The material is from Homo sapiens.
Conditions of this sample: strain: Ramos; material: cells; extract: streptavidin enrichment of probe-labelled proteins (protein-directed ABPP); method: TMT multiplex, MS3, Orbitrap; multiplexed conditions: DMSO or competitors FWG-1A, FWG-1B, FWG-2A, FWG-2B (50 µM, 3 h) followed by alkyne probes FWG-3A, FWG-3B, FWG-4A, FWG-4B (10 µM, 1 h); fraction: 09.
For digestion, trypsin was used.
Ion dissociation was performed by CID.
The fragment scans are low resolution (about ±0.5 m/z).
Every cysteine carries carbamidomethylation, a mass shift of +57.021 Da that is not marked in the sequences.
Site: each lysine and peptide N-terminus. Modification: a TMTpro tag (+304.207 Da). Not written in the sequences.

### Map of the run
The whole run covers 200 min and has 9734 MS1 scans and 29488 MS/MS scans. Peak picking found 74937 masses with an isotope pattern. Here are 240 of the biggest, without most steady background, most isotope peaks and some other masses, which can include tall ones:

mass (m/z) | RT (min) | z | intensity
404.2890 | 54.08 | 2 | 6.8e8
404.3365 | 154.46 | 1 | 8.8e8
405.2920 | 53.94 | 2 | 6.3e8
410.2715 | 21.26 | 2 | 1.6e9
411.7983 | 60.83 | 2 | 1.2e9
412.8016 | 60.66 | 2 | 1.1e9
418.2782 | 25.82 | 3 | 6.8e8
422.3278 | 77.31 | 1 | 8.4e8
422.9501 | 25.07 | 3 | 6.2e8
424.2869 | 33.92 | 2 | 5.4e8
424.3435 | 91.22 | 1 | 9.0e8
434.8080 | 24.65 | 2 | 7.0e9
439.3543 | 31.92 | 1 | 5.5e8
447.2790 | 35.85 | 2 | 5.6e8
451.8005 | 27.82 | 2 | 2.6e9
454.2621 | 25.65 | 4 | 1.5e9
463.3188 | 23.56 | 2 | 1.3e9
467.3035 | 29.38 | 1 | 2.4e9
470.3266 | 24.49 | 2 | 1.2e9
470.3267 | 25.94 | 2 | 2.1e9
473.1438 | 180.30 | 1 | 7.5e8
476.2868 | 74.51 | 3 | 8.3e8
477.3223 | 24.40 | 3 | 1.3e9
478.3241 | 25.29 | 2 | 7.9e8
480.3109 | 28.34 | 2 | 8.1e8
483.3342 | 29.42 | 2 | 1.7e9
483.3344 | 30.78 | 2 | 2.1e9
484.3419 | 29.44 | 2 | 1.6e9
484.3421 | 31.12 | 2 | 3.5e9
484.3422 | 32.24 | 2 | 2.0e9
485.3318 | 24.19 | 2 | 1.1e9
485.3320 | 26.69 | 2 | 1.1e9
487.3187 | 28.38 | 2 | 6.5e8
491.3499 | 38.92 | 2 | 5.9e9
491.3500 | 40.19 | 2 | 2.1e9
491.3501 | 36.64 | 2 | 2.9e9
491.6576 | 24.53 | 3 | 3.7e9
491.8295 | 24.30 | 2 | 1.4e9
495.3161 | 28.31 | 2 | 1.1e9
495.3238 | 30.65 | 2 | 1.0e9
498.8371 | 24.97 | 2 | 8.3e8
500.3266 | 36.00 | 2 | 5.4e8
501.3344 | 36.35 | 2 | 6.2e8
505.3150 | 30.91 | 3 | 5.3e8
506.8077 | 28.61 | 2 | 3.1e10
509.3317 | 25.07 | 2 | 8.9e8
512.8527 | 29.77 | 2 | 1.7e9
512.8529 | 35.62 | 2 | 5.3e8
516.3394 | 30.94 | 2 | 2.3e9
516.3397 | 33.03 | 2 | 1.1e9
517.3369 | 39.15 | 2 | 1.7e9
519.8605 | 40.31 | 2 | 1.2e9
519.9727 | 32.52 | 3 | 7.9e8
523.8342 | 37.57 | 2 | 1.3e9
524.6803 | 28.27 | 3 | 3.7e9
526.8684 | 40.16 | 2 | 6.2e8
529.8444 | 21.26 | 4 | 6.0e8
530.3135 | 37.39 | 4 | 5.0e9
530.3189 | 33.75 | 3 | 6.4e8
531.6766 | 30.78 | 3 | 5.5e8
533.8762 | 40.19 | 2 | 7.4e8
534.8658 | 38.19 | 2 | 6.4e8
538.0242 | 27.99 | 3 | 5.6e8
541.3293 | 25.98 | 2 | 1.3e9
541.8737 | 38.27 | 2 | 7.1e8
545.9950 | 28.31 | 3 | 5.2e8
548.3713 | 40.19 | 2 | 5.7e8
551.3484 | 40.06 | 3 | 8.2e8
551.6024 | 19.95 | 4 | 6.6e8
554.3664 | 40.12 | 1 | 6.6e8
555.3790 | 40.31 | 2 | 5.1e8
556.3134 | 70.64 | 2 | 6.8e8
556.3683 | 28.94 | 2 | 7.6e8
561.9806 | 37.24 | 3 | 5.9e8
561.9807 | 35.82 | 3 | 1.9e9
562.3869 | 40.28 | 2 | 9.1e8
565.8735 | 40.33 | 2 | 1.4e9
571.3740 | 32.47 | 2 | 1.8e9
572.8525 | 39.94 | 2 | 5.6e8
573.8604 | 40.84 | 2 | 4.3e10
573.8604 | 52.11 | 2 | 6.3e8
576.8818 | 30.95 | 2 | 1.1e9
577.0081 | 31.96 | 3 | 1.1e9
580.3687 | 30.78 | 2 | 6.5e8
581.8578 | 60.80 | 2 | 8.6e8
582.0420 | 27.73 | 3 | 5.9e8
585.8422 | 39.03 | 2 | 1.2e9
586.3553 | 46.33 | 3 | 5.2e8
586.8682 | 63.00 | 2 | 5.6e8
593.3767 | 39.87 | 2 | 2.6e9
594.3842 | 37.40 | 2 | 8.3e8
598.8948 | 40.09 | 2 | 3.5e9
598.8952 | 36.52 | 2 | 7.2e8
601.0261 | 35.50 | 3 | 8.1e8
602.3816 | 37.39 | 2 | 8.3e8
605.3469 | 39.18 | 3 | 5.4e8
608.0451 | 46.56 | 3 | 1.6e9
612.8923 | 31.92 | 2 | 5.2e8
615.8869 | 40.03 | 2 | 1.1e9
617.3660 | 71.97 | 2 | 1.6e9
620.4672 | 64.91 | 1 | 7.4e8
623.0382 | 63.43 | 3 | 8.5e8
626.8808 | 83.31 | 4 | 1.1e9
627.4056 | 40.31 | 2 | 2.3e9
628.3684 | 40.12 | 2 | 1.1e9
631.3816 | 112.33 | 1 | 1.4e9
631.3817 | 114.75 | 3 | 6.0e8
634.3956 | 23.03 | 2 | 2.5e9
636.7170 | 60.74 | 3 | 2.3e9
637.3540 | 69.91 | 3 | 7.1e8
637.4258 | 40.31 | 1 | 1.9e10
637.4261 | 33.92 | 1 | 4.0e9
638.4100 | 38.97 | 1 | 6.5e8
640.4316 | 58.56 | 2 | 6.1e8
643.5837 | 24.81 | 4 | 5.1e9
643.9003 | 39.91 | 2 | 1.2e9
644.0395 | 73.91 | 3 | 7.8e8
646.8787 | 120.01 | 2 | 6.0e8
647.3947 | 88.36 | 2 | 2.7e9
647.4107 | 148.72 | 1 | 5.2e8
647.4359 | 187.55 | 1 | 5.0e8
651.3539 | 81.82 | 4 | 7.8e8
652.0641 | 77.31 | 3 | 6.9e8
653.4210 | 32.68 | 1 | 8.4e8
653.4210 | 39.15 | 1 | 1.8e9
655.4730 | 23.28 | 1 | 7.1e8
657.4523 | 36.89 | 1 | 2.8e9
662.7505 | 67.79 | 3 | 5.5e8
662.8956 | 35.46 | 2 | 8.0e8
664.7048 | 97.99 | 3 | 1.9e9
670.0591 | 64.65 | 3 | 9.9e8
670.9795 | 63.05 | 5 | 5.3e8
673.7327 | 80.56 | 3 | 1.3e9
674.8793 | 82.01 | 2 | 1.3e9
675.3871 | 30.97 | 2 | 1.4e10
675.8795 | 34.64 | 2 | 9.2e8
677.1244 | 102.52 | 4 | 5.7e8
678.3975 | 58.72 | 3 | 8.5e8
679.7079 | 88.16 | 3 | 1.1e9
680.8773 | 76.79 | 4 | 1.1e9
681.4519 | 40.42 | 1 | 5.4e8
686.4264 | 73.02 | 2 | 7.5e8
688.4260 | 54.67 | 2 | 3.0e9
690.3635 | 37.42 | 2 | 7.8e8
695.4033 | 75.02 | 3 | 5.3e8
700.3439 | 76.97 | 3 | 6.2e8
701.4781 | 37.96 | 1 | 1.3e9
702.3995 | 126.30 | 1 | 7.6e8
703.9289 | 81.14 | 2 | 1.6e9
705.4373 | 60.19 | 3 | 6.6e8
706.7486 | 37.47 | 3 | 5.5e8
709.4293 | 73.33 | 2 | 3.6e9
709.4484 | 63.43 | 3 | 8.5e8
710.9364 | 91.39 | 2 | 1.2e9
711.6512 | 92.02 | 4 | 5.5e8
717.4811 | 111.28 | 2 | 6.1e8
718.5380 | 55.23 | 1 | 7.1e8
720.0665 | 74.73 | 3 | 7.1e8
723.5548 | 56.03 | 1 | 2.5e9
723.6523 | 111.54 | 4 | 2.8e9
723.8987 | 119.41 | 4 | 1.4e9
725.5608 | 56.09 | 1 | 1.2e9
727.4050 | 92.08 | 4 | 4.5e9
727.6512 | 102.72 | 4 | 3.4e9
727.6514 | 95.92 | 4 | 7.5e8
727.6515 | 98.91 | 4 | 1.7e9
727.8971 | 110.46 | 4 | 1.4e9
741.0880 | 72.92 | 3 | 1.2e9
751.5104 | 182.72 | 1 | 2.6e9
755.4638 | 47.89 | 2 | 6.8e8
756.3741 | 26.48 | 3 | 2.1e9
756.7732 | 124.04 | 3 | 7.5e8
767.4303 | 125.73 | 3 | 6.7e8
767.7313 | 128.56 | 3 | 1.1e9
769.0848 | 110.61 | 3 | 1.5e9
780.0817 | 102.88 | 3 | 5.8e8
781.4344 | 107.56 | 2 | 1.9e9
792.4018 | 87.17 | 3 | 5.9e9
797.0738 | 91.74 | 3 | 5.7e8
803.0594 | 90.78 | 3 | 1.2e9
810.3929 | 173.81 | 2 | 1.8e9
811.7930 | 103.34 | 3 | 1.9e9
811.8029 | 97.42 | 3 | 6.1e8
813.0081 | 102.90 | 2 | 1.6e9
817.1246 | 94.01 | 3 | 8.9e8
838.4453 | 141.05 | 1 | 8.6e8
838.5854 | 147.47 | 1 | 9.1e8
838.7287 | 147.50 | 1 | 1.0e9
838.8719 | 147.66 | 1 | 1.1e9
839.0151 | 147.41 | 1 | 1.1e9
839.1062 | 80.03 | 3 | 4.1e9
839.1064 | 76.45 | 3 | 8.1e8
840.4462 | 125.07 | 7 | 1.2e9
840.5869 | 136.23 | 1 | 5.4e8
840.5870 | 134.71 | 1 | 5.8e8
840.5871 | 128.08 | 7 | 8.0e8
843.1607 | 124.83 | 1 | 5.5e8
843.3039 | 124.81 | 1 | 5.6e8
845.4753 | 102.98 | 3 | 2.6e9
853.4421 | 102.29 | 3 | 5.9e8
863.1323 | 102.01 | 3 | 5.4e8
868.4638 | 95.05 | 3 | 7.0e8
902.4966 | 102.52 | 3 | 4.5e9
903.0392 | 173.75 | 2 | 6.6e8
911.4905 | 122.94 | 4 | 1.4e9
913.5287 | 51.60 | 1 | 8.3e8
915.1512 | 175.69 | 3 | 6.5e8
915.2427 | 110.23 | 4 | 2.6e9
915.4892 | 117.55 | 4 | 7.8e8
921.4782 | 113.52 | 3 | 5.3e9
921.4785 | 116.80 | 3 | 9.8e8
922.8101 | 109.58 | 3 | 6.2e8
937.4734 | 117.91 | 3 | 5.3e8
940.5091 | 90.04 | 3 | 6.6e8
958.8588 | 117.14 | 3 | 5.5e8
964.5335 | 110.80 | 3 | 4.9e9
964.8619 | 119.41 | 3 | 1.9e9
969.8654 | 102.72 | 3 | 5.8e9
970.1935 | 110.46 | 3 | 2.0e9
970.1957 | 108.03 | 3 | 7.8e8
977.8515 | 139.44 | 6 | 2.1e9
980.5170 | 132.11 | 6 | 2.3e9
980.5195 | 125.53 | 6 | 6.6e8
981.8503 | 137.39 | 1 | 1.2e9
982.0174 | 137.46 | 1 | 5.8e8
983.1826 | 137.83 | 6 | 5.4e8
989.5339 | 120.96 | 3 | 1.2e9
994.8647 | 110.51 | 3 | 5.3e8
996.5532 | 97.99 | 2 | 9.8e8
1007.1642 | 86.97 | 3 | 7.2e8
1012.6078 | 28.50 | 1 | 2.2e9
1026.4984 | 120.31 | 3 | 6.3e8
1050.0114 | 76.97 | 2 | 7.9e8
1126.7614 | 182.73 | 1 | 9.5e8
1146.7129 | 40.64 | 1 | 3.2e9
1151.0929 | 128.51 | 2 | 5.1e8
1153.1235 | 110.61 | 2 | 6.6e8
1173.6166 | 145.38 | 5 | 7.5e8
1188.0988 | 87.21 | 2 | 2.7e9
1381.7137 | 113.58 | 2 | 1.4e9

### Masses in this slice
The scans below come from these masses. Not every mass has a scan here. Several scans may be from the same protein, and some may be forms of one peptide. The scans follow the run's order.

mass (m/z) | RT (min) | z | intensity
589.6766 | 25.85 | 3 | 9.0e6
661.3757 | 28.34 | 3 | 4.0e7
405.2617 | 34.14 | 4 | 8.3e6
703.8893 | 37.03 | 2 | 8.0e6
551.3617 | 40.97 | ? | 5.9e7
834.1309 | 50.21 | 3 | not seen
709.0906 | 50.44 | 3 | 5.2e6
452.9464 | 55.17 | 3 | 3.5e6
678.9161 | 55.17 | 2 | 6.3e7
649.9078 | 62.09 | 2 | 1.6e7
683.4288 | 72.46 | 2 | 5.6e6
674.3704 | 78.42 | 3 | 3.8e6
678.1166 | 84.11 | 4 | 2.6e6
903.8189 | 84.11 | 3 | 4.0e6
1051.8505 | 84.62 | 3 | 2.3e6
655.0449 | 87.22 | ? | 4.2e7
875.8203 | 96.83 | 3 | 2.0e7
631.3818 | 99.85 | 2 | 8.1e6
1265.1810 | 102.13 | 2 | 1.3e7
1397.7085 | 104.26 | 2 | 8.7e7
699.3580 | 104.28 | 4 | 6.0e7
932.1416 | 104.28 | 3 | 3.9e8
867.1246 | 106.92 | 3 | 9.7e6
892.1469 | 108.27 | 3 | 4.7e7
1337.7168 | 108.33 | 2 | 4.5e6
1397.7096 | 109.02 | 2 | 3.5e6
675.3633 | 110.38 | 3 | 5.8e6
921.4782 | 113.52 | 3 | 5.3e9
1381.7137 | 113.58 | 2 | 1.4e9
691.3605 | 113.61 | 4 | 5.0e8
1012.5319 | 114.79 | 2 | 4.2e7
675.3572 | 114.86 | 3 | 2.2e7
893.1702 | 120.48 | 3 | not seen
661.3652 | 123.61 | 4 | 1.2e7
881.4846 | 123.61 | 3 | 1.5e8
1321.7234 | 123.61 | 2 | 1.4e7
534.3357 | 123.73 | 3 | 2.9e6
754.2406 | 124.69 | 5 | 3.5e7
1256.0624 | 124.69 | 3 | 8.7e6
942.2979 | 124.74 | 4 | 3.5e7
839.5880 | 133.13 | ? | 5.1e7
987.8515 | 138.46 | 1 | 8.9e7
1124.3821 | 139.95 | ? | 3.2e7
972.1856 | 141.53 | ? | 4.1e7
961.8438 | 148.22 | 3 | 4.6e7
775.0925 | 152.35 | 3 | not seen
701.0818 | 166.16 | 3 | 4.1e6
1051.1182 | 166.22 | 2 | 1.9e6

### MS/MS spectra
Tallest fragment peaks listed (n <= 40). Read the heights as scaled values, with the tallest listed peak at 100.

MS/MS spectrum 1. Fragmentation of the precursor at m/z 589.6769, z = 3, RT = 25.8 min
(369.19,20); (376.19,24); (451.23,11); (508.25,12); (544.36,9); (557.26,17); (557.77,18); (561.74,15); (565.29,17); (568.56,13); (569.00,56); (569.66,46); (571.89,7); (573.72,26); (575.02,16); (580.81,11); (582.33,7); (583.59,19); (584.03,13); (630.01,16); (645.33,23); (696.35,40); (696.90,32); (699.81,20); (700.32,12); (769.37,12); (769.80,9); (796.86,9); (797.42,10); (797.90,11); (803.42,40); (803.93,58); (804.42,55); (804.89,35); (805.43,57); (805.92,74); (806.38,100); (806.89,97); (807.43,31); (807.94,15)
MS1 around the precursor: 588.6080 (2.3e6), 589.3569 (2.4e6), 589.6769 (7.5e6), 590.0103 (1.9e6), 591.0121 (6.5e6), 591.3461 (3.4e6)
Labelled peaks: {"369.19": "y3", "582.33": "y5", "561.74": "y11++", "696.35": "y14++", "376.19": "b1", "544.36": "b3", "645.33": "b4", "699.81": "b12++", "796.86": "b14++", "508.25": "y4-NH3", "565.29": "y5-NH3"}
Match: APATPASATLGRPPR (0.90)

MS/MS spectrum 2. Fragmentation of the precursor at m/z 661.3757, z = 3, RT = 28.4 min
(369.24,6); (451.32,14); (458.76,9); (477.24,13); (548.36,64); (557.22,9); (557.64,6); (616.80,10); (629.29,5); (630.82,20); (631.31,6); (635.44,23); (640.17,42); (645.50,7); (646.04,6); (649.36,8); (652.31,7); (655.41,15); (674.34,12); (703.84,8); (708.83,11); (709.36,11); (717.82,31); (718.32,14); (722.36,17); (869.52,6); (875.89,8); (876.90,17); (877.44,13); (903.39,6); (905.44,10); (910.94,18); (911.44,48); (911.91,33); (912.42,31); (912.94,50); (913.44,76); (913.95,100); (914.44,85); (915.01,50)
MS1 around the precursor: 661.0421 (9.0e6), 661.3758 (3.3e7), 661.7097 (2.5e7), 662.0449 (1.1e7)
Labelled peaks: {"451.32": "y1", "548.36": "y2", "635.44": "y3", "722.36": "y4", "869.52": "y5", "369.24": "b1++", "477.24": "b3++", "557.22": "b4++", "630.82": "b5++", "674.34": "b6++", "717.82": "b7++", "708.83": "b7-H2O++", "655.41": "precursor-H2O+++"}
Match: KSECFSSPK (0.99)

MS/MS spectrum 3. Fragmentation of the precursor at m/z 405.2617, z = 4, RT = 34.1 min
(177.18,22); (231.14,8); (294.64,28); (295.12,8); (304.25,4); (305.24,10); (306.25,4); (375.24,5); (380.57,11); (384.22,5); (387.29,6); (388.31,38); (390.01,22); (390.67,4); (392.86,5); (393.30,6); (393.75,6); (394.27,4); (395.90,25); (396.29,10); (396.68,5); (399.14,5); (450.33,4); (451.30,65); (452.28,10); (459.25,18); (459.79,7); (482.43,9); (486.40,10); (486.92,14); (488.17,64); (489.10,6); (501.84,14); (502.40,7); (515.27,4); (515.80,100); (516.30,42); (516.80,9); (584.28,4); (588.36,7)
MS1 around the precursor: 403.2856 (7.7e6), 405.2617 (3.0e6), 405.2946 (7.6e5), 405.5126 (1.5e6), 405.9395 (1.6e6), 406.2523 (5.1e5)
Labelled peaks: {"451.30": "y1", "588.36": "y2", "459.25": "b5++", "515.80": "b6++", "390.01": "b7+++", "452.28": "y1 isotope"}
Match: TRLELLHK (0.90)

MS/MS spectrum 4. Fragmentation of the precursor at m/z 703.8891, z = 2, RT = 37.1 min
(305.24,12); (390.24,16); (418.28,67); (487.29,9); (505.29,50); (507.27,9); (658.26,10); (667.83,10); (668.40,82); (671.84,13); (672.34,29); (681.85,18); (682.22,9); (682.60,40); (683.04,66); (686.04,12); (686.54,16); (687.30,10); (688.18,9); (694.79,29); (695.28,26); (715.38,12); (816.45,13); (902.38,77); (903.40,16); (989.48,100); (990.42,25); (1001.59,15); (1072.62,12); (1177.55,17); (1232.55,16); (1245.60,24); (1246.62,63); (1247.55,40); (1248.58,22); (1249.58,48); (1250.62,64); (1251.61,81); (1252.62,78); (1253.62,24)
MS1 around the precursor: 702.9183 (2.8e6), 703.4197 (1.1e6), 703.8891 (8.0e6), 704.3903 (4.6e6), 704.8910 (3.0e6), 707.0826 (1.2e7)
Labelled peaks: {"902.38": "y8", "989.48": "y9", "418.28": "b1", "505.29": "b2", "715.38": "b4", "816.45": "b5", "1001.59": "b7", "1072.62": "b8", "1232.55": "b9", "487.29": "b2-H2O", "390.24": "a1", "694.79": "precursor-H2O++", "903.40": "y8 isotope", "990.42": "y9 isotope"}
Match: LSPLTGQACR (0.99)

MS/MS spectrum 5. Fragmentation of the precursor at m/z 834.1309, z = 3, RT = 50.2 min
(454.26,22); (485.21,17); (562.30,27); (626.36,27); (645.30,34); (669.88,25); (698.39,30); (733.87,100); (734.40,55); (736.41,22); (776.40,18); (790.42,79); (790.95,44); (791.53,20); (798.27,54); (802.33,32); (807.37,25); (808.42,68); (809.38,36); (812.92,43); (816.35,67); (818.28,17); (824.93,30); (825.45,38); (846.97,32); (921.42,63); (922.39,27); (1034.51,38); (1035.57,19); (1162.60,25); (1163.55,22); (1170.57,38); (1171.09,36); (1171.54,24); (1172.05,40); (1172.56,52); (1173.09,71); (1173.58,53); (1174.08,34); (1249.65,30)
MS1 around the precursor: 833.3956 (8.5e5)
Labelled peaks: {"485.21": "y4", "645.30": "y5", "808.42": "y6", "921.42": "y7", "1034.51": "y8", "1162.60": "y10", "1249.65": "y11", "454.26": "b3++", "562.30": "b5++", "626.36": "b6++", "669.88": "b7++", "698.39": "b8++", "733.87": "b9++", "790.95": "b10++", "846.97": "y15++ or b11++", "809.38": "y6 isotope", "922.39": "y7 isotope", "1035.57": "y8 isotope"}
Match: KAVSEQSGAIIYCPVNR (0.99)

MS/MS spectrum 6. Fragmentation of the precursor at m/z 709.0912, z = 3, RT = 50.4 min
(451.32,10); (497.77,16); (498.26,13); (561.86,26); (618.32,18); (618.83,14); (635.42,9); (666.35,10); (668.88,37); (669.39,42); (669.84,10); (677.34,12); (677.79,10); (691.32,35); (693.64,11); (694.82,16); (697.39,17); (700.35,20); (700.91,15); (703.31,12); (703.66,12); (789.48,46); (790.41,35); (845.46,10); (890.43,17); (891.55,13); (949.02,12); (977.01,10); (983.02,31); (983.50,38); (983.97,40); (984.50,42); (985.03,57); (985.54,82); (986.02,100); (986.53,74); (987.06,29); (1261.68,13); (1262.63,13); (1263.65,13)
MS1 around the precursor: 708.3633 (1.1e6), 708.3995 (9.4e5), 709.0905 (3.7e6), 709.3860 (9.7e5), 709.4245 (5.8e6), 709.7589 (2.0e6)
Labelled peaks: {"635.42": "y5", "789.48": "y7", "890.43": "y8", "694.82": "y12++", "497.77": "b3++", "561.86": "b4++", "669.39": "b6++", "845.46": "b10++", "618.32": "y5-NH3 or b5++", "703.31": "precursor-H2O+++"}
Match: KQEQLTPGVVYVR (0.99)

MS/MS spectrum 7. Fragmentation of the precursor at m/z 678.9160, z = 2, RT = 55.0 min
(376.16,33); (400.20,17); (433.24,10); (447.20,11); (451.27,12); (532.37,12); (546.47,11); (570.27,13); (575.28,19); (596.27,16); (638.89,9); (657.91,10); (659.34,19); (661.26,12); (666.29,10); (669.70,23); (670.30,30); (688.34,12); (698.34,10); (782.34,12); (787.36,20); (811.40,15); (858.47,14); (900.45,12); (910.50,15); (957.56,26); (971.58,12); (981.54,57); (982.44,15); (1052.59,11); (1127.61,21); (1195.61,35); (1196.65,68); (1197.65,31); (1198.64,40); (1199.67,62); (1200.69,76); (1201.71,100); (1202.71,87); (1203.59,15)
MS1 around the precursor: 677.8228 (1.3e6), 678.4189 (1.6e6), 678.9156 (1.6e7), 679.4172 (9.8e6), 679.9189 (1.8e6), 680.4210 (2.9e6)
Labelled peaks: {"570.27": "y6", "782.34": "y8", "910.50": "y9", "981.54": "y10", "376.16": "b1", "447.20": "b2", "575.28": "b3", "688.34": "b4", "787.36": "b5", "900.45": "b6", "971.58": "b7", "669.70": "precursor-H2O++", "982.44": "y10 isotope"}
Match: AAQLVLAGGPR (0.99)

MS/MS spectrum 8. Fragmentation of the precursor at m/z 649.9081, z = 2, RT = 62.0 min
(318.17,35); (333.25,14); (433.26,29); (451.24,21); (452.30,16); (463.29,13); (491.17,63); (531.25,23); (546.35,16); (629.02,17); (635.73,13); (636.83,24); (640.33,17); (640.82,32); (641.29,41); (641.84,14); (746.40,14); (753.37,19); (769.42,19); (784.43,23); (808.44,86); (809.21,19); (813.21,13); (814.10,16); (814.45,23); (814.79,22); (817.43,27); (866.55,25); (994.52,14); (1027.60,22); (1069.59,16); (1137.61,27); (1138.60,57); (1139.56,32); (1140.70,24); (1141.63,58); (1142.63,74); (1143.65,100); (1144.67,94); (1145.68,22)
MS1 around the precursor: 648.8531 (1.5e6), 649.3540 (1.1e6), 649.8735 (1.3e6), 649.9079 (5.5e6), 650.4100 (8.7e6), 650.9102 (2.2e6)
Labelled peaks: {"640.33": "y6", "753.37": "y7", "866.55": "y8", "433.26": "b1", "546.35": "b2", "746.40": "b4", "817.43": "b5", "1027.60": "b7", "640.82": "precursor-H2O++"}
Match: QILSAPLPR (0.90)

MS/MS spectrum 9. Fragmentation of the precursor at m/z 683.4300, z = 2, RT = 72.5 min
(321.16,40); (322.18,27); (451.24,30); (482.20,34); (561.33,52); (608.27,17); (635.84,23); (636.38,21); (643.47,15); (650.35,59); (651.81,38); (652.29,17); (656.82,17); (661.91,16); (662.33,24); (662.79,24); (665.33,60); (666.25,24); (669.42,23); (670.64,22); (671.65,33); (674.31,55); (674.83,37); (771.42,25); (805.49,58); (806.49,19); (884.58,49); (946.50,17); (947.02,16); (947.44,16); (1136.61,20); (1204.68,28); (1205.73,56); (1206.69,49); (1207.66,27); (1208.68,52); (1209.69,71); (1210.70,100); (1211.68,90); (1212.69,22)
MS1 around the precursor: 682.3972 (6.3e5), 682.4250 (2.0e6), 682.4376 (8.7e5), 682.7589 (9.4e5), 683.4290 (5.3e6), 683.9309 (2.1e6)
Labelled peaks: {"482.20": "y4", "805.49": "y7", "561.33": "b3", "771.42": "b5", "884.58": "b6", "674.31": "precursor-H2O++", "806.49": "y7 isotope"}
Match: GAQPLLPLPR (0.90)

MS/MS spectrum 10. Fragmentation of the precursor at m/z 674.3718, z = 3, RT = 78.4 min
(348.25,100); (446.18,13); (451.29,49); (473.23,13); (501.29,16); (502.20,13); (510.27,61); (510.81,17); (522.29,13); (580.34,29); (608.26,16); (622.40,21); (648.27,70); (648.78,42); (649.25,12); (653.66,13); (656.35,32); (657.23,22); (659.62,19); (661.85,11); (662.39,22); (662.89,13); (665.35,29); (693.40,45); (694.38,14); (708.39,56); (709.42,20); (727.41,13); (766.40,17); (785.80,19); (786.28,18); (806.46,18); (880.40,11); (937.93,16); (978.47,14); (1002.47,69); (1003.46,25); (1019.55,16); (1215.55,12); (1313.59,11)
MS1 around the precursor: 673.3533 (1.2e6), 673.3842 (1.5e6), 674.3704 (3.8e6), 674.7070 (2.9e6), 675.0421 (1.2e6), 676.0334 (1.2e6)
Labelled peaks: {"451.29": "y1", "580.34": "y2", "708.39": "y3", "1019.55": "y6", "510.27": "y6++", "727.41": "b3", "1002.47": "b5", "1313.59": "b8", "785.80": "b10++", "648.27": "y8++ or b8-H2O++", "709.42": "y3 isotope", "1003.46": "b5 isotope"}
Match: MQYFQPTIQEK (0.99)

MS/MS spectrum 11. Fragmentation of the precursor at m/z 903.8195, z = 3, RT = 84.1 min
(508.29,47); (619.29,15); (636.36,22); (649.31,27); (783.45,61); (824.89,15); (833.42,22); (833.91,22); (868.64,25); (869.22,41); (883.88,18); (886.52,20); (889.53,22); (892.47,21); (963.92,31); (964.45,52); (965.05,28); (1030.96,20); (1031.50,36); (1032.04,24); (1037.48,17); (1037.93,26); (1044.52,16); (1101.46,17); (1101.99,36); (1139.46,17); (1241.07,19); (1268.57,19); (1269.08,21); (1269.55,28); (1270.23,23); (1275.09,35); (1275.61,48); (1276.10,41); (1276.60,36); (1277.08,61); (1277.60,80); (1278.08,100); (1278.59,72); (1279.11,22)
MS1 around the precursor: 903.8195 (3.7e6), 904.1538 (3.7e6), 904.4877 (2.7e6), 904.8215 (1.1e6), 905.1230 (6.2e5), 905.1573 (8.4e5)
Labelled peaks: {"508.29": "y2", "636.36": "y3", "783.45": "y4", "1044.52": "y6", "1031.50": "y15++", "1139.46": "y17++", "649.31": "b3", "833.91": "b12++", "964.45": "b14++", "1037.93": "b15++", "1101.99": "b16++", "619.29": "y3-NH3", "889.53": "b5-NH3"}
Match: QSETRPGEYVLTFNFQGK (0.90)

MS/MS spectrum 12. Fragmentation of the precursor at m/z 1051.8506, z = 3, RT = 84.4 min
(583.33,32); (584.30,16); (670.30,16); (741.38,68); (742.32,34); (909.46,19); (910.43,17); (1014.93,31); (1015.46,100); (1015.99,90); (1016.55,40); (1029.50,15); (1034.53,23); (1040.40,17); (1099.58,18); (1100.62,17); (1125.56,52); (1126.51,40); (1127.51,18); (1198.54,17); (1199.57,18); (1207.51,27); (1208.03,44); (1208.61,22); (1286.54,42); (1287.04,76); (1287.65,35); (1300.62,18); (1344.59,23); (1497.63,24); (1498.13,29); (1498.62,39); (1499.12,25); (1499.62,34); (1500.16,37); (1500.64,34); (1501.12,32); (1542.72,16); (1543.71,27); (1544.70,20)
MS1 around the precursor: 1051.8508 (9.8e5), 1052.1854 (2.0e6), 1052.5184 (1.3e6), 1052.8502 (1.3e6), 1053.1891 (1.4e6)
Labelled peaks: {"1099.58": "y6", "1542.72": "y10", "1015.46": "y16++", "1207.51": "y20++", "1286.54": "y22++", "583.33": "b2", "670.30": "b3", "741.38": "b4", "909.46": "b6", "1125.56": "b8", "1498.62": "b13", "584.30": "b2 isotope", "742.32": "b4 isotope", "1126.51": "b8 isotope"}
Match: YDSAPATDGSGTALGWTVAWKNNY (0.60)

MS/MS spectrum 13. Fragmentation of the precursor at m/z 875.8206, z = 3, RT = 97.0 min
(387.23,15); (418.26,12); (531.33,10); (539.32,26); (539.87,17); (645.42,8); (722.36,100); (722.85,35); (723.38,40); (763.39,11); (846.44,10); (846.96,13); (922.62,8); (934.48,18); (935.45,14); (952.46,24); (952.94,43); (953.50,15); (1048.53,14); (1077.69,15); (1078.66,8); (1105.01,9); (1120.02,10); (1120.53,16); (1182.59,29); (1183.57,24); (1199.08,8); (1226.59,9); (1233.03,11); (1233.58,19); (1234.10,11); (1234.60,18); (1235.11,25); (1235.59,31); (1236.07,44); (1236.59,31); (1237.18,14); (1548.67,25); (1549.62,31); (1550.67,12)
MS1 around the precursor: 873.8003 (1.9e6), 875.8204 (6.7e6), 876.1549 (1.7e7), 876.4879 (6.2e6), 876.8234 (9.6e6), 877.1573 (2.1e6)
Labelled peaks: {"387.23": "y3", "722.36": "y6", "934.48": "y8", "1182.59": "y10", "1548.67": "y14", "1048.53": "y16++", "1105.01": "y17++", "418.26": "b1", "531.33": "b2", "645.42": "b3", "1077.69": "b4", "539.32": "b4++", "722.85": "b8++", "846.96": "b10++", "952.94": "b12++", "1120.53": "b15++", "1226.59": "b17++", "1078.66": "b4 isotope", "1183.57": "y10 isotope"}
Match: LINKPGPDTFPDYGDVLR (0.99)

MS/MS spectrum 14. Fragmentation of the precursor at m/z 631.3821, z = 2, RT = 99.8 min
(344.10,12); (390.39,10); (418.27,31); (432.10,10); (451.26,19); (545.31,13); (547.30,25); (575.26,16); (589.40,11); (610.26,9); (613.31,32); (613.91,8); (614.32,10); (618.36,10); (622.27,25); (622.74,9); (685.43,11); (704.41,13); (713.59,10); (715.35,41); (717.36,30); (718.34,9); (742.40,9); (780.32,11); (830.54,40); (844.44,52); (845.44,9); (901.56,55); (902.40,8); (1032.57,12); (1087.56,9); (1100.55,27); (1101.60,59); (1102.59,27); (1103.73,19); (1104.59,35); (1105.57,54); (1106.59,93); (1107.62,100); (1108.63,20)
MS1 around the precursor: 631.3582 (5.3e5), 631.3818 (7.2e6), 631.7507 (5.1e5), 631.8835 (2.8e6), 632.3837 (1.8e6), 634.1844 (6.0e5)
Labelled peaks: {"432.10": "y3", "545.31": "y4", "715.35": "y6", "844.44": "y7", "418.27": "b1", "547.30": "b2", "618.36": "b3", "717.36": "b4", "830.54": "b5", "901.56": "b6", "1087.56": "b7", "344.10": "y2-NH3", "390.39": "a1", "622.27": "precursor-H2O++", "718.34": "b4 isotope", "845.44": "y7 isotope", "902.40": "b6 isotope"}
Match: LEAVLAWR (0.99)

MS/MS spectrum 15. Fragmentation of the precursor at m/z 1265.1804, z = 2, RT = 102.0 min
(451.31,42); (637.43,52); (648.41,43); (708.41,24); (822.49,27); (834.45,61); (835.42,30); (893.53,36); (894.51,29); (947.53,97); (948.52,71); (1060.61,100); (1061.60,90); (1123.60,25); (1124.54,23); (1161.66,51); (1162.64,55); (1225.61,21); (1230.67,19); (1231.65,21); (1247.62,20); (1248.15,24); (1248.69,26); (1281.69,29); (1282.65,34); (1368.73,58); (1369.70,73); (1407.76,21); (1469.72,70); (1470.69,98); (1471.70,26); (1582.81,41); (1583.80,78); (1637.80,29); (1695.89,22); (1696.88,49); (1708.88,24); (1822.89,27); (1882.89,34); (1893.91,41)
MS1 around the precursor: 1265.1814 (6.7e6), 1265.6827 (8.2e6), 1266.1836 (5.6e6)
Labelled peaks: {"451.31": "y1", "637.43": "y2", "708.41": "y3", "822.49": "y4", "893.53": "y5", "1123.60": "y7", "1281.69": "y9", "1368.73": "y10", "1469.72": "y11", "1582.81": "y12", "1695.89": "y13", "648.41": "b3", "834.45": "b4", "947.53": "b5", "1060.61": "b6", "1161.66": "b7", "1248.69": "b8", "1230.67": "b8-H2O", "1231.65": "b8-NH3", "835.42": "b4 isotope", "948.52": "b5 isotope"}
Match: NTQWLLTSGTTEANAWK (0.99)

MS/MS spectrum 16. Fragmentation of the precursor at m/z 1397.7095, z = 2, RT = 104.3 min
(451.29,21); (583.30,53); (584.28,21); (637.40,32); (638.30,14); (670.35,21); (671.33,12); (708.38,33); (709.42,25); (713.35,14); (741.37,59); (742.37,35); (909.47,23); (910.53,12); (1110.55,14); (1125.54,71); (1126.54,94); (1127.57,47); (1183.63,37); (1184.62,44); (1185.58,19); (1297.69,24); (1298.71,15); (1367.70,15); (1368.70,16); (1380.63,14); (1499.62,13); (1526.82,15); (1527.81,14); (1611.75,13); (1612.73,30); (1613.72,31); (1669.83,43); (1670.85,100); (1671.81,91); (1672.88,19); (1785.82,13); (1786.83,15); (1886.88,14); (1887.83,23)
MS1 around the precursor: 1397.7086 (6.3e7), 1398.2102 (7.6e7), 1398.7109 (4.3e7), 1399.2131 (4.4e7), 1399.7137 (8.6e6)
Labelled peaks: {"451.29": "y1", "637.40": "y2", "708.38": "y3", "1126.54": "y6", "1183.63": "y7", "1367.70": "y9", "1612.73": "y12", "1669.83": "y13", "583.30": "b2", "670.35": "b3", "741.37": "b4", "909.47": "b6", "1125.54": "b8", "1611.75": "b14", "1886.88": "b16", "713.35": "a4", "584.28": "b2 isotope", "638.30": "y2 isotope", "742.37": "b4 isotope", "910.53": "b6 isotope", "1127.57": "y6 isotope", "1368.70": "y9 isotope", "1613.72": "y12 isotope"}
Match: YDSAPATDGSGTALGW[Dioxidation]TVAWK (0.90)

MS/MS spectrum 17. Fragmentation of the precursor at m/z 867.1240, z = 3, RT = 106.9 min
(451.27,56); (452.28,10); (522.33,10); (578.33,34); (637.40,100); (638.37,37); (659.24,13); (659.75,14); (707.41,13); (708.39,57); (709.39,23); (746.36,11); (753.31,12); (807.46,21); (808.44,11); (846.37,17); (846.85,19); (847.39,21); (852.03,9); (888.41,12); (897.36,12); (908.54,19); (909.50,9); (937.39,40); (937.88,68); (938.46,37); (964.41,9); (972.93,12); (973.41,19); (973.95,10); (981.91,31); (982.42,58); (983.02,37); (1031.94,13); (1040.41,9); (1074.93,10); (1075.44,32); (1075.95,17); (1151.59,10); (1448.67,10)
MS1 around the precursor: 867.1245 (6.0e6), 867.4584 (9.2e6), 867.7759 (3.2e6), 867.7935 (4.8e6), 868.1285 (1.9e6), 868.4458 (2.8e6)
Compared with scan 16, the neutral mass is about 195.05 Da lighter. The peaks in common include scan 16's y1, y2 and y3.
Labelled peaks: {"451.27": "y1", "637.40": "y2", "708.39": "y3", "807.46": "y4", "908.54": "y5", "1151.59": "y7", "578.33": "b3", "746.36": "b5", "847.39": "b6", "1448.67": "b13", "753.31": "b14++", "846.85": "b15++", "897.36": "b16++", "982.42": "b18++", "1075.44": "b19++", "659.24": "b12-H2O++", "937.39": "b17-H2O++", "972.93": "b18-H2O++", "888.41": "b16-H2O++ or b16-NH3++", "452.28": "y1 isotope", "638.37": "y2 isotope", "709.39": "y3 isotope", "808.44": "y4 isotope", "909.50": "y5 isotope"}
Match: DSAPATDGSGTALGWTVAWK (0.90)

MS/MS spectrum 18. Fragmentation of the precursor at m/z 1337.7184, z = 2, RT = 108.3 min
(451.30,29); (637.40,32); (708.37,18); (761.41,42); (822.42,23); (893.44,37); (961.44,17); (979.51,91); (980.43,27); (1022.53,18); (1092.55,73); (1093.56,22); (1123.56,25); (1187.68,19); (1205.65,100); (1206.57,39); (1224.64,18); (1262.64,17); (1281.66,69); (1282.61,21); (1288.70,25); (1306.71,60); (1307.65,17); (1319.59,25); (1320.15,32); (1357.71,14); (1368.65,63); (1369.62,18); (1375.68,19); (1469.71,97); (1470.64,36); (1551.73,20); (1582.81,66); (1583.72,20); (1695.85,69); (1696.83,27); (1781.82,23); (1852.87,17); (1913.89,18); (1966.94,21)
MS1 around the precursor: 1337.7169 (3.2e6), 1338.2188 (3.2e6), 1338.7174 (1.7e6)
Compared with scan 15, the neutral mass is about 145.08 Da heavier. The peaks in common include scan 15's y4, y5, y7, y9, y10, y11, y12 and y13. Moved by the same mass: scan 15's b4 to 979.51 (b5 here), b5 to 1092.55 (b6 here), b6 to 1205.65 (b7 here), b7 to 1306.71 (b8 here).
Labelled peaks: {"451.30": "y1", "637.40": "y2", "708.37": "y3", "822.42": "y4", "893.44": "y5", "1022.53": "y6", "1123.56": "y7", "1224.64": "y8", "1281.66": "y9", "1368.65": "y10", "1469.71": "y11", "1582.81": "y12", "1695.85": "y13", "1913.89": "y14", "761.41": "b4", "979.51": "b5", "1092.55": "b6", "1205.65": "b7", "1306.71": "b8", "1551.73": "b11", "1781.82": "b13", "1852.87": "b14", "1966.94": "b15", "961.44": "b5-H2O", "1187.68": "b7-H2O", "1288.70": "b8-H2O", "1375.68": "b9-H2O", "980.43": "b5 isotope", "1093.56": "b6 isotope", "1206.57": "b7 isotope", "1282.61": "y9 isotope", "1307.65": "b8 isotope", "1369.62": "y10 isotope", "1470.64": "y11 isotope", "1583.72": "y12 isotope", "1696.83": "y13 isotope"}
Match: INTQW[Dioxidation]LLTSGTTEANAWK (0.90)

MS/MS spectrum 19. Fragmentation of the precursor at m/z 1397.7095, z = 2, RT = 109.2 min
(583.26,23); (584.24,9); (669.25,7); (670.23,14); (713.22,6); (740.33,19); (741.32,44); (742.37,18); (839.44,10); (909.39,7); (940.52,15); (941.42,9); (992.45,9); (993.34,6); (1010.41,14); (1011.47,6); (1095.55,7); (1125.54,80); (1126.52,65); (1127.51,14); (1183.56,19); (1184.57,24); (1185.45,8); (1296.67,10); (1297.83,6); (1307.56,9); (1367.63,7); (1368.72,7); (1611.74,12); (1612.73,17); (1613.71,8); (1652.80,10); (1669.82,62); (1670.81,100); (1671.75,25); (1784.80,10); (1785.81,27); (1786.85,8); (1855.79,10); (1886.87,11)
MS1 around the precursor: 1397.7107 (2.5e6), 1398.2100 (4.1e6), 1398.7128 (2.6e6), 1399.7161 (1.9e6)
Same precursor as scan 16, but 5 min later. A modification may sit on another residue here, which would move the fragments between the two sites. Shared peaks include scan 16's b4, b6, b8, b14, y7, y9, y12 and y13.
Labelled peaks: {"669.25": "y2", "740.33": "y3", "839.44": "y4", "940.52": "y5", "1183.56": "y7", "1296.67": "y8", "1367.63": "y9", "1612.73": "y12", "1669.82": "y13", "1784.80": "y14", "583.26": "b2", "670.23": "b3", "741.32": "b4", "909.39": "b6", "1010.41": "b7", "1125.54": "b8", "1611.74": "b14", "1652.80": "y13-NH3", "992.45": "b7-H2O", "713.22": "a4", "584.24": "b2 isotope", "742.37": "b4 isotope", "941.42": "y5 isotope", "993.34": "b7-H2O isotope", "1011.47": "b7 isotope", "1297.83": "y8 isotope", "1368.72": "y9 isotope", "1613.71": "y12 isotope"}
Match: YDSAPATDGSGTALGWTVAW[Dioxidation]K (0.90)

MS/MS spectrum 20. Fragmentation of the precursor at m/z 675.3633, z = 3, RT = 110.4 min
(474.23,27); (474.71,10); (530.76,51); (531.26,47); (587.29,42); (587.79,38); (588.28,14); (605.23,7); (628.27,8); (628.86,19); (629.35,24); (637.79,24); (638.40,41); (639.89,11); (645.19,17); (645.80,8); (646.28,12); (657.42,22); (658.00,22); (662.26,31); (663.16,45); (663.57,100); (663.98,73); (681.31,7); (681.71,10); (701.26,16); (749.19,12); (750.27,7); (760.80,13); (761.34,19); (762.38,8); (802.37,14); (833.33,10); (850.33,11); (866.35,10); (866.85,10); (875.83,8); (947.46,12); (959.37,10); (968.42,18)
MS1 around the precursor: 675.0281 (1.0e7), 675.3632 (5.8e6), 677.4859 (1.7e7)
Labelled peaks: {"663.16": "y7", "761.34": "b4", "947.46": "b5", "637.79": "b8++", "681.71": "b9++", "875.83": "b13++", "968.42": "b15++", "645.19": "y7-H2O", "628.86": "b8-H2O++", "605.23": "a3", "762.38": "b4 isotope"}
Match: INTQWLLTSGTTEANA (0.85)

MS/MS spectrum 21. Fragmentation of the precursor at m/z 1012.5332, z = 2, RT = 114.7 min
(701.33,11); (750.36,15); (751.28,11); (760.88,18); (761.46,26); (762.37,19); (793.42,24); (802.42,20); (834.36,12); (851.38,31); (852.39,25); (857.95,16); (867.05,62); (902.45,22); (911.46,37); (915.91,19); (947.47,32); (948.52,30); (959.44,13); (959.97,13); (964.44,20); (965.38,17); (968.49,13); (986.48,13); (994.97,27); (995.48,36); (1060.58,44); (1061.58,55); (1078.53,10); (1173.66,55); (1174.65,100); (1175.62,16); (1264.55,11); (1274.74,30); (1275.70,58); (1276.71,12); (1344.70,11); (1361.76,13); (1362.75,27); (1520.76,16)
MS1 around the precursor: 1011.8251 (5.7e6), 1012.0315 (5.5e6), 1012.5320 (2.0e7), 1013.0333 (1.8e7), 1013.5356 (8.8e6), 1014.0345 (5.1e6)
Labelled peaks: {"750.36": "y8", "851.38": "y9", "964.44": "y10", "761.46": "b4", "947.47": "b5", "1060.58": "b6", "1173.66": "b7", "1274.74": "b8", "1361.76": "b9", "834.36": "y9-NH3", "1344.70": "b9-NH3"}
Match: INTQWLLTSGTTEANA (0.90)

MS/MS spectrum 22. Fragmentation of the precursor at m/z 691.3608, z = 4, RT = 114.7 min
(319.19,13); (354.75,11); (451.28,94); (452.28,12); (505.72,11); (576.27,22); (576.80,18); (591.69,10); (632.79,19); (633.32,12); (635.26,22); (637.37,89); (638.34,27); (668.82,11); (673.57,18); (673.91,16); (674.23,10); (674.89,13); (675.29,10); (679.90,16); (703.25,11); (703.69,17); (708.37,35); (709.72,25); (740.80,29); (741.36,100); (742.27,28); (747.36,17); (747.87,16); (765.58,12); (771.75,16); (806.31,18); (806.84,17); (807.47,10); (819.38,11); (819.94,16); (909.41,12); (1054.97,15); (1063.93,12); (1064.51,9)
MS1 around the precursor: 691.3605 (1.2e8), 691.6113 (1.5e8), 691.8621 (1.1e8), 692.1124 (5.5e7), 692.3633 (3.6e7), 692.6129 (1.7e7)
Against scan 16, this peptide measures about 31.99 Da lighter. The peaks in common include that scan's b4, b6, y1, y2 and y3.
Labelled peaks: {"451.28": "y1", "637.37": "y2", "319.19": "y2++", "708.37": "y3", "354.75": "y3++", "576.27": "y7++", "747.36": "y11++", "819.94": "y13++", "741.36": "b4", "909.41": "b6", "635.26": "b10++", "806.31": "b14++", "1063.93": "b19++", "452.28": "y1 isotope", "638.34": "y2 isotope", "742.27": "b4 isotope"}
Match: YDSAPATDGSGTALGWTVAWK (0.99)

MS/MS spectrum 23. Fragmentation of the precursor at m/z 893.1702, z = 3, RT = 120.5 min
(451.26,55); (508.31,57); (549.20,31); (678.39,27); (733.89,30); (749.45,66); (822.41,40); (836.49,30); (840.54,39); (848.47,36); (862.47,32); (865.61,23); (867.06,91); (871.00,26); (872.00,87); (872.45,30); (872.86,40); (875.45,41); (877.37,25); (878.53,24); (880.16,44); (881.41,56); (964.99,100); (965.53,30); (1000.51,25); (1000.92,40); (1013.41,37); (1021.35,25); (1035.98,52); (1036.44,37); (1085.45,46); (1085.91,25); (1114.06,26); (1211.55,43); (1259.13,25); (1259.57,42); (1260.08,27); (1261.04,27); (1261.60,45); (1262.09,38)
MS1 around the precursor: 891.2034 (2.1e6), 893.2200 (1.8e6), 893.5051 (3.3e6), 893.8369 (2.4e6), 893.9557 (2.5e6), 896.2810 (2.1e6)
Labelled peaks: {"451.26": "y1", "508.31": "y2", "678.39": "y4", "749.45": "y5", "848.47": "y6", "733.89": "y8++", "862.47": "y11++", "549.20": "b2", "1211.55": "b8", "822.41": "b9++", "964.99": "b11++", "1000.92": "b12++", "1035.98": "b13++", "1085.45": "b14++"}
Match: EDLYEAADKWVAAVGK (0.99)

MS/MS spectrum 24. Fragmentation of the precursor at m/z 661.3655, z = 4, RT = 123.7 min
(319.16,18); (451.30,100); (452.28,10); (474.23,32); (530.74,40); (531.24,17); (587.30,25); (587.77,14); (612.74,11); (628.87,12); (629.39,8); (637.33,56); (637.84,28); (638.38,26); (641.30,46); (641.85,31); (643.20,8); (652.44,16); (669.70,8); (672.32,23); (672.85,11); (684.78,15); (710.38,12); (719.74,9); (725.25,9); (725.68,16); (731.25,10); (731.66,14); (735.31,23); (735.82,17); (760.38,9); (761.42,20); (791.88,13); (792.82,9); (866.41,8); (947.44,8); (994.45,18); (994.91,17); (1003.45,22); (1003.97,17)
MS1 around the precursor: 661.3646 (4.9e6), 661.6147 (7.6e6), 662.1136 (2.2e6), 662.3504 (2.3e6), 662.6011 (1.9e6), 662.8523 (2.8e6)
Compared with scan 18, the neutral mass is about 31.99 Da lighter. The peaks in common include that scan's b4, y1 and y2. Moved by the same mass: that scan's b5 to 947.44.
Labelled peaks: {"451.30": "y1", "637.33": "y2", "319.16": "y2++", "641.30": "y9++", "684.78": "y10++", "735.31": "y11++", "791.88": "y12++", "761.42": "b4", "947.44": "b5", "474.23": "b5++", "530.74": "b6++", "710.38": "b10++", "760.38": "b11++", "1003.45": "b16++", "672.32": "b9-H2O++", "866.41": "b13-H2O++", "452.28": "y1 isotope"}
Match: INTQWLLTSGTTEANAWK (0.99)

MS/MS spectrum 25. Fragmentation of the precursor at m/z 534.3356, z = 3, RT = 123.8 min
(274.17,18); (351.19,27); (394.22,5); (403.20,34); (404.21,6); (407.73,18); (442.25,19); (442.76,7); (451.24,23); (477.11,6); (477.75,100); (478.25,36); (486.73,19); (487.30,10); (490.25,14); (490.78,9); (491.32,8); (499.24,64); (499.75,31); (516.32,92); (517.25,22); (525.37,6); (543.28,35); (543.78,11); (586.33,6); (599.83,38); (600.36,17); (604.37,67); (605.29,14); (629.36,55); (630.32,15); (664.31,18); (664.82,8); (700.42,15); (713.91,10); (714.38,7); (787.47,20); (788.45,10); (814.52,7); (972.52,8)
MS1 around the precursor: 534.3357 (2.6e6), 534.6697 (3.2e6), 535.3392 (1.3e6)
Labelled peaks: {"274.17": "y2", "403.20": "y3", "516.32": "y4", "629.36": "y5", "700.42": "y6", "787.47": "y7", "394.22": "y7++", "499.24": "y9++", "604.37": "b3", "814.52": "b5", "407.73": "b5++", "972.52": "b7", "486.73": "b7++", "543.28": "b8++", "600.36": "b9++", "664.31": "b10++", "713.91": "b11++", "490.25": "y9-H2O++", "586.33": "b3-H2O", "477.75": "b7-H2O++", "351.19": "y6++ or b4++", "451.24": "b6++ or y8++", "517.25": "y4 isotope", "605.29": "b3 isotope", "630.32": "y5 isotope", "788.45": "y7 isotope"}
Match: VSIPLSAIIEVR (0.99)

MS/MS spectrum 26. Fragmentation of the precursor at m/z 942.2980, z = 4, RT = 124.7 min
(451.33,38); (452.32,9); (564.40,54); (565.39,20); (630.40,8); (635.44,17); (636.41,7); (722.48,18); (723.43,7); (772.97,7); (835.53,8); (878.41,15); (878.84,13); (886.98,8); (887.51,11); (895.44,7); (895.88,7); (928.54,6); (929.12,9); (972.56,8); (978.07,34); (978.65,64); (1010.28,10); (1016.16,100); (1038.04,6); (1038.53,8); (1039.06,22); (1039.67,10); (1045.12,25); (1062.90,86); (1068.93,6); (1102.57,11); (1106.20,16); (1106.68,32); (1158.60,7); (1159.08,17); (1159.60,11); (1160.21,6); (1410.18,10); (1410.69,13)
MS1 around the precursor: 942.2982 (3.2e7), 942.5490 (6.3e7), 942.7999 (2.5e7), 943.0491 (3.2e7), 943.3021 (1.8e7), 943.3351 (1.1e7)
Labelled peaks: {"451.33": "y1", "564.40": "y2", "635.44": "y3", "722.48": "y4", "835.53": "y5", "630.40": "b6++", "887.51": "b11++", "1038.53": "b14++", "1102.57": "b15++", "1159.08": "b16++", "1410.18": "b21++", "452.32": "y1 isotope", "565.39": "y2 isotope", "636.41": "y3 isotope", "723.43": "y4 isotope"}
Match: KVPILVAQEGESSQQLNDSSVIISALK (0.90)

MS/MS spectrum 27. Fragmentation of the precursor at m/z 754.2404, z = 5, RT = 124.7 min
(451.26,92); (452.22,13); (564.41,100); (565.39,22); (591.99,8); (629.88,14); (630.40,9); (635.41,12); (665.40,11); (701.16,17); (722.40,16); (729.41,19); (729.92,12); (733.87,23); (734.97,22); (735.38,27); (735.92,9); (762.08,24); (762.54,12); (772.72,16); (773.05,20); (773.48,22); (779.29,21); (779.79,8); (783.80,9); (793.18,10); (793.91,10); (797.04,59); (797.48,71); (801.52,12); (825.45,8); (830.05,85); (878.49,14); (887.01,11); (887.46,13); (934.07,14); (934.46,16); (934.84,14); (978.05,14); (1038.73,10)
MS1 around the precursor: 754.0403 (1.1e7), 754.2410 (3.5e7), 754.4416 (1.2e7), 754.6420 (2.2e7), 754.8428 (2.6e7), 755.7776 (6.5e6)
Labelled peaks: {"451.26": "y1", "564.41": "y2", "635.41": "y3", "722.40": "y4", "629.88": "b6++", "665.40": "b7++", "887.01": "b11++", "452.22": "y1 isotope", "565.39": "y2 isotope"}
Match: KVPILVAQEGESSQQLNDSSVIISALK isolated at M+1 (0.90)

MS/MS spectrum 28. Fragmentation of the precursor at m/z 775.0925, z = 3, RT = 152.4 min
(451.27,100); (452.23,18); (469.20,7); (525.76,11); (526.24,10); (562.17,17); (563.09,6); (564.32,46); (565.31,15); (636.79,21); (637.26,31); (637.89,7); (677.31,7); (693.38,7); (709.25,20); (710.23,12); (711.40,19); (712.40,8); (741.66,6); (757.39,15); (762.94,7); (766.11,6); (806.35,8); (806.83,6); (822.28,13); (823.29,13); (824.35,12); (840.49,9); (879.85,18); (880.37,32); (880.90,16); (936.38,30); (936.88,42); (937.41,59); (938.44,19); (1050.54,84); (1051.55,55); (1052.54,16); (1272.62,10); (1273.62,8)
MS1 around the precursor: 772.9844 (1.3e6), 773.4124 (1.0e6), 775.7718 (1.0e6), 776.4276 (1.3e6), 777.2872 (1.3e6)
Labelled peaks: {"451.27": "y1", "564.32": "y2", "711.40": "y3", "840.49": "y4", "1272.62": "y8", "637.26": "y8++", "677.31": "b3", "937.41": "b5", "469.20": "b5++", "1050.54": "b6", "525.76": "b6++", "806.83": "b11++", "880.37": "b12++", "936.88": "b13++", "452.23": "y1 isotope", "565.31": "y2 isotope", "712.40": "y3 isotope", "938.44": "b5 isotope", "1051.55": "b6 isotope", "1273.62": "y8 isotope"}
Match: GWEFILPYDGEFIK isolated at M+1 (0.99)

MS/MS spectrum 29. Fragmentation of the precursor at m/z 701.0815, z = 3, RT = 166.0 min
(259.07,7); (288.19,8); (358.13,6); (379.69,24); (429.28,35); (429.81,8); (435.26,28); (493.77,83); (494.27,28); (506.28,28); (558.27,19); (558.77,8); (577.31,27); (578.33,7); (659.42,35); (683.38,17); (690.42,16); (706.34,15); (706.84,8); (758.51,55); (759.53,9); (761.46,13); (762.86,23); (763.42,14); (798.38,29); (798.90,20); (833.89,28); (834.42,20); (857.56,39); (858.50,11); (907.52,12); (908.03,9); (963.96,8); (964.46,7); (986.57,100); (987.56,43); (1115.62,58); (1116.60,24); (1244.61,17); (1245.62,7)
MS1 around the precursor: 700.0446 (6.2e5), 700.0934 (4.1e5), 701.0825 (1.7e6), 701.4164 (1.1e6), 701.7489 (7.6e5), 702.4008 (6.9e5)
Labelled peaks: {"288.19": "y2", "435.26": "y3", "506.28": "y4", "577.31": "y5", "690.42": "y6", "761.46": "y7", "493.77": "y9++", "558.27": "y10++", "1244.61": "y11", "659.42": "b3", "758.51": "b4", "379.69": "b4++", "857.56": "b5", "429.28": "b5++", "706.34": "b10++", "762.86": "b11++", "798.38": "b12++", "907.52": "b14++", "963.96": "b15++", "986.57": "y9 or b6", "1115.62": "y10 or b7", "578.33": "y5 isotope", "759.53": "b4 isotope", "858.50": "b5 isotope", "1245.62": "y11 isotope"}
Match: LLQVVEEPQALAAFLR (0.99)

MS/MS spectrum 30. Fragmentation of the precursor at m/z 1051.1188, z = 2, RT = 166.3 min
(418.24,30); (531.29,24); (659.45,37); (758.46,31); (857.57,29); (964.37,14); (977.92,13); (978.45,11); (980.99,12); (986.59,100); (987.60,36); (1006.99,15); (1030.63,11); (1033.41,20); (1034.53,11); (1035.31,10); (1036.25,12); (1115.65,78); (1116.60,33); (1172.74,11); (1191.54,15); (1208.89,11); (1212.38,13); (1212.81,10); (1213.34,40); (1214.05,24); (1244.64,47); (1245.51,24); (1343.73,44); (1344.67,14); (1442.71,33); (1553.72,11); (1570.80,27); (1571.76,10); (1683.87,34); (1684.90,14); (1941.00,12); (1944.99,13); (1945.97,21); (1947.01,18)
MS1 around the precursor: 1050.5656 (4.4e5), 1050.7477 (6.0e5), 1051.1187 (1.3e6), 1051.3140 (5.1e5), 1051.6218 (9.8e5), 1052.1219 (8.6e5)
The same neutral mass as scan 29, at another charge and at about the same time. The peaks in common include scan 29's b3, b4, b5 and y11.
Labelled peaks: {"1244.64": "y11", "1343.73": "y12", "1442.71": "y13", "1570.80": "y14", "1683.87": "y15", "418.24": "b1", "531.29": "b2", "659.45": "b3", "758.46": "b4", "857.57": "b5", "1212.81": "b8", "1553.72": "y14-NH3", "986.59": "y9 or b6", "1115.65": "b7 or y10", "1245.51": "y11 isotope", "1344.67": "y12 isotope", "1571.76": "y14 isotope", "1684.90": "y15 isotope"}
Match: LLQVVEEPQALAAFLR (0.99)

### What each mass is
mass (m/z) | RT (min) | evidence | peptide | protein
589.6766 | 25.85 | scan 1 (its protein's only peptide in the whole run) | APATPASATLGRPPR | ABI3 (rests on one peptide)
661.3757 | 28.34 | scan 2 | KSECFSSPK | OBI1
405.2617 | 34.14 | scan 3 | TRLELLHK | OBI1
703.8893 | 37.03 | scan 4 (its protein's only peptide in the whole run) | LSPLTGQACR | AKAP11 (rests on one peptide)
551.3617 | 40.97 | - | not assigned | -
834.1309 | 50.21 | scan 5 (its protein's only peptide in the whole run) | KAVSEQSGAIIYCPVNR | SH2D3C (rests on one peptide)
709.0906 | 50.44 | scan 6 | KQEQLTPGVVYVR | NIFK
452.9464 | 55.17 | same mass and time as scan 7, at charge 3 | AAQLVLAGGPR | SH2B2
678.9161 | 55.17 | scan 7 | AAQLVLAGGPR | SH2B2
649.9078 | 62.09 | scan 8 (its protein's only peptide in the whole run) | QILSAPLPR | TIMELESS (rests on one peptide)
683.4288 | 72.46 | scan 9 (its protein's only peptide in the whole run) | GAQPLLPLPR | DGKZ (rests on one peptide)
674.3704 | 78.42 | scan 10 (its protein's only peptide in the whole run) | MQYFQPTIQEK | XRN1 (rests on one peptide)
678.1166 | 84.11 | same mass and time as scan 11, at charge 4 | QSETRPGEYVLTFNFQGK | SH2B2
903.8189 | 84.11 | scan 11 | QSETRPGEYVLTFNFQGK | SH2B2
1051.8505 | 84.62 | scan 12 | YDSAPATDGSGTALGWTVAWKNNY (uncertain) | Streptavidin (P22629) of Streptomyces avidinii, a contaminant, if the peptide is right
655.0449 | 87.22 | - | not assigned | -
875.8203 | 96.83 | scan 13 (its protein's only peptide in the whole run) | LINKPGPDTFPDYGDVLR | DAXX (rests on one peptide)
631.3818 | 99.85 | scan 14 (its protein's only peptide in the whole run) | LEAVLAWR | TEDC1 (rests on one peptide)
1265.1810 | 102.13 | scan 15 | NTQWLLTSGTTEANAWK | Streptavidin (P22629) of Streptomyces avidinii, a contaminant
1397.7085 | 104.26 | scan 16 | YDSAPATDGSGTALGW[Dioxidation]TVAWK | Streptavidin (P22629) of Streptomyces avidinii, a contaminant
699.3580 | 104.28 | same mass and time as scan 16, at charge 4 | YDSAPATDGSGTALGW[Dioxidation]TVAWK | Streptavidin (P22629) of Streptomyces avidinii, a contaminant
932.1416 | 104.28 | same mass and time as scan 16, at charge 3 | YDSAPATDGSGTALGW[Dioxidation]TVAWK | Streptavidin (P22629) of Streptomyces avidinii, a contaminant
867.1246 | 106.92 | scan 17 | DSAPATDGSGTALGWTVAWK | Streptavidin (P22629) of Streptomyces avidinii, a contaminant
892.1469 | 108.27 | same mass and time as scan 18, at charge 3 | INTQW[Dioxidation]LLTSGTTEANAWK | Streptavidin (P22629) of Streptomyces avidinii, a contaminant
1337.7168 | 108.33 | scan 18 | INTQW[Dioxidation]LLTSGTTEANAWK | Streptavidin (P22629) of Streptomyces avidinii, a contaminant
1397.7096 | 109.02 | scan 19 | YDSAPATDGSGTALGWTVAW[Dioxidation]K | Streptavidin (P22629) of Streptomyces avidinii, a contaminant
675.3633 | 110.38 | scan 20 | INTQWLLTSGTTEANA | Streptavidin (P22629) of Streptomyces avidinii, a contaminant
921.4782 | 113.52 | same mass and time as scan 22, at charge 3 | YDSAPATDGSGTALGWTVAWK | Streptavidin (P22629) of Streptomyces avidinii, a contaminant
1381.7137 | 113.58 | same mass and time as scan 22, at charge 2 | YDSAPATDGSGTALGWTVAWK | Streptavidin (P22629) of Streptomyces avidinii, a contaminant
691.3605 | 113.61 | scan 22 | YDSAPATDGSGTALGWTVAWK | Streptavidin (P22629) of Streptomyces avidinii, a contaminant
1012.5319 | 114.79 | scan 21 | INTQWLLTSGTTEANA | Streptavidin (P22629) of Streptomyces avidinii, a contaminant
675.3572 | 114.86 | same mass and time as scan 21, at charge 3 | INTQWLLTSGTTEANA | Streptavidin (P22629) of Streptomyces avidinii, a contaminant
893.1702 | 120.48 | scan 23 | EDLYEAADKWVAAVGK | PTGES2
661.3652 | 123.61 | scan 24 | INTQWLLTSGTTEANAWK | Streptavidin (P22629) of Streptomyces avidinii, a contaminant
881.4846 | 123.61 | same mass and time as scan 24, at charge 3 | INTQWLLTSGTTEANAWK | Streptavidin (P22629) of Streptomyces avidinii, a contaminant
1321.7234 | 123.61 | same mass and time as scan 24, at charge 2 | INTQWLLTSGTTEANAWK | Streptavidin (P22629) of Streptomyces avidinii, a contaminant
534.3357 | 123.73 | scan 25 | VSIPLSAIIEVR | SH2B2
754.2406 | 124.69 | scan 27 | KVPILVAQEGESSQQLNDSSVIISALK isolated at M+1 | PTGES2
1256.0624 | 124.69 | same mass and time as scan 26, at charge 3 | KVPILVAQEGESSQQLNDSSVIISALK | PTGES2
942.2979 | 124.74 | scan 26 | KVPILVAQEGESSQQLNDSSVIISALK | PTGES2
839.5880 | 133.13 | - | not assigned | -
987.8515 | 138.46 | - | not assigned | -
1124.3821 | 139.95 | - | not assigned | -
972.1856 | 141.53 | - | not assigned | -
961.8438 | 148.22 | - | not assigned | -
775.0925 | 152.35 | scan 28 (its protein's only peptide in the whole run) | GWEFILPYDGEFIK isolated at M+1 | POLR3E (rests on one peptide)
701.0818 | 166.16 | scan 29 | LLQVVEEPQALAAFLR | GRWD1
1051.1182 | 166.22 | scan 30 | LLQVVEEPQALAAFLR | GRWD1

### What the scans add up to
- Scans 2 and 3: 2 peptides of ORC ubiquitin ligase 1 (OBI1, Q5W0B1). These scans cover residues 90-97 and 455-463 of its 726 residues.
- Scans 7, 11 and 25: 3 peptides of SH2B adapter protein 2 (SH2B2, O14492). These scans cover residues 249-260, 427-437 and 446-463 of its 632 residues.
- Scans 15, 16, 17, 18, 19, 20, 21, 22 and 24: 5 peptides of Streptavidin (P22629, Streptomyces avidinii), a common contaminant. These scans cover residues 84-104 and 128-145 of its 183 residues. Scan 12 may belong here too.
- Scans 23, 26 and 27: 2 peptides of Prostaglandin E synthase 2 (PTGES2, Q9H7Z7). These scans cover residues 147-173 and 305-320 of its 377 residues.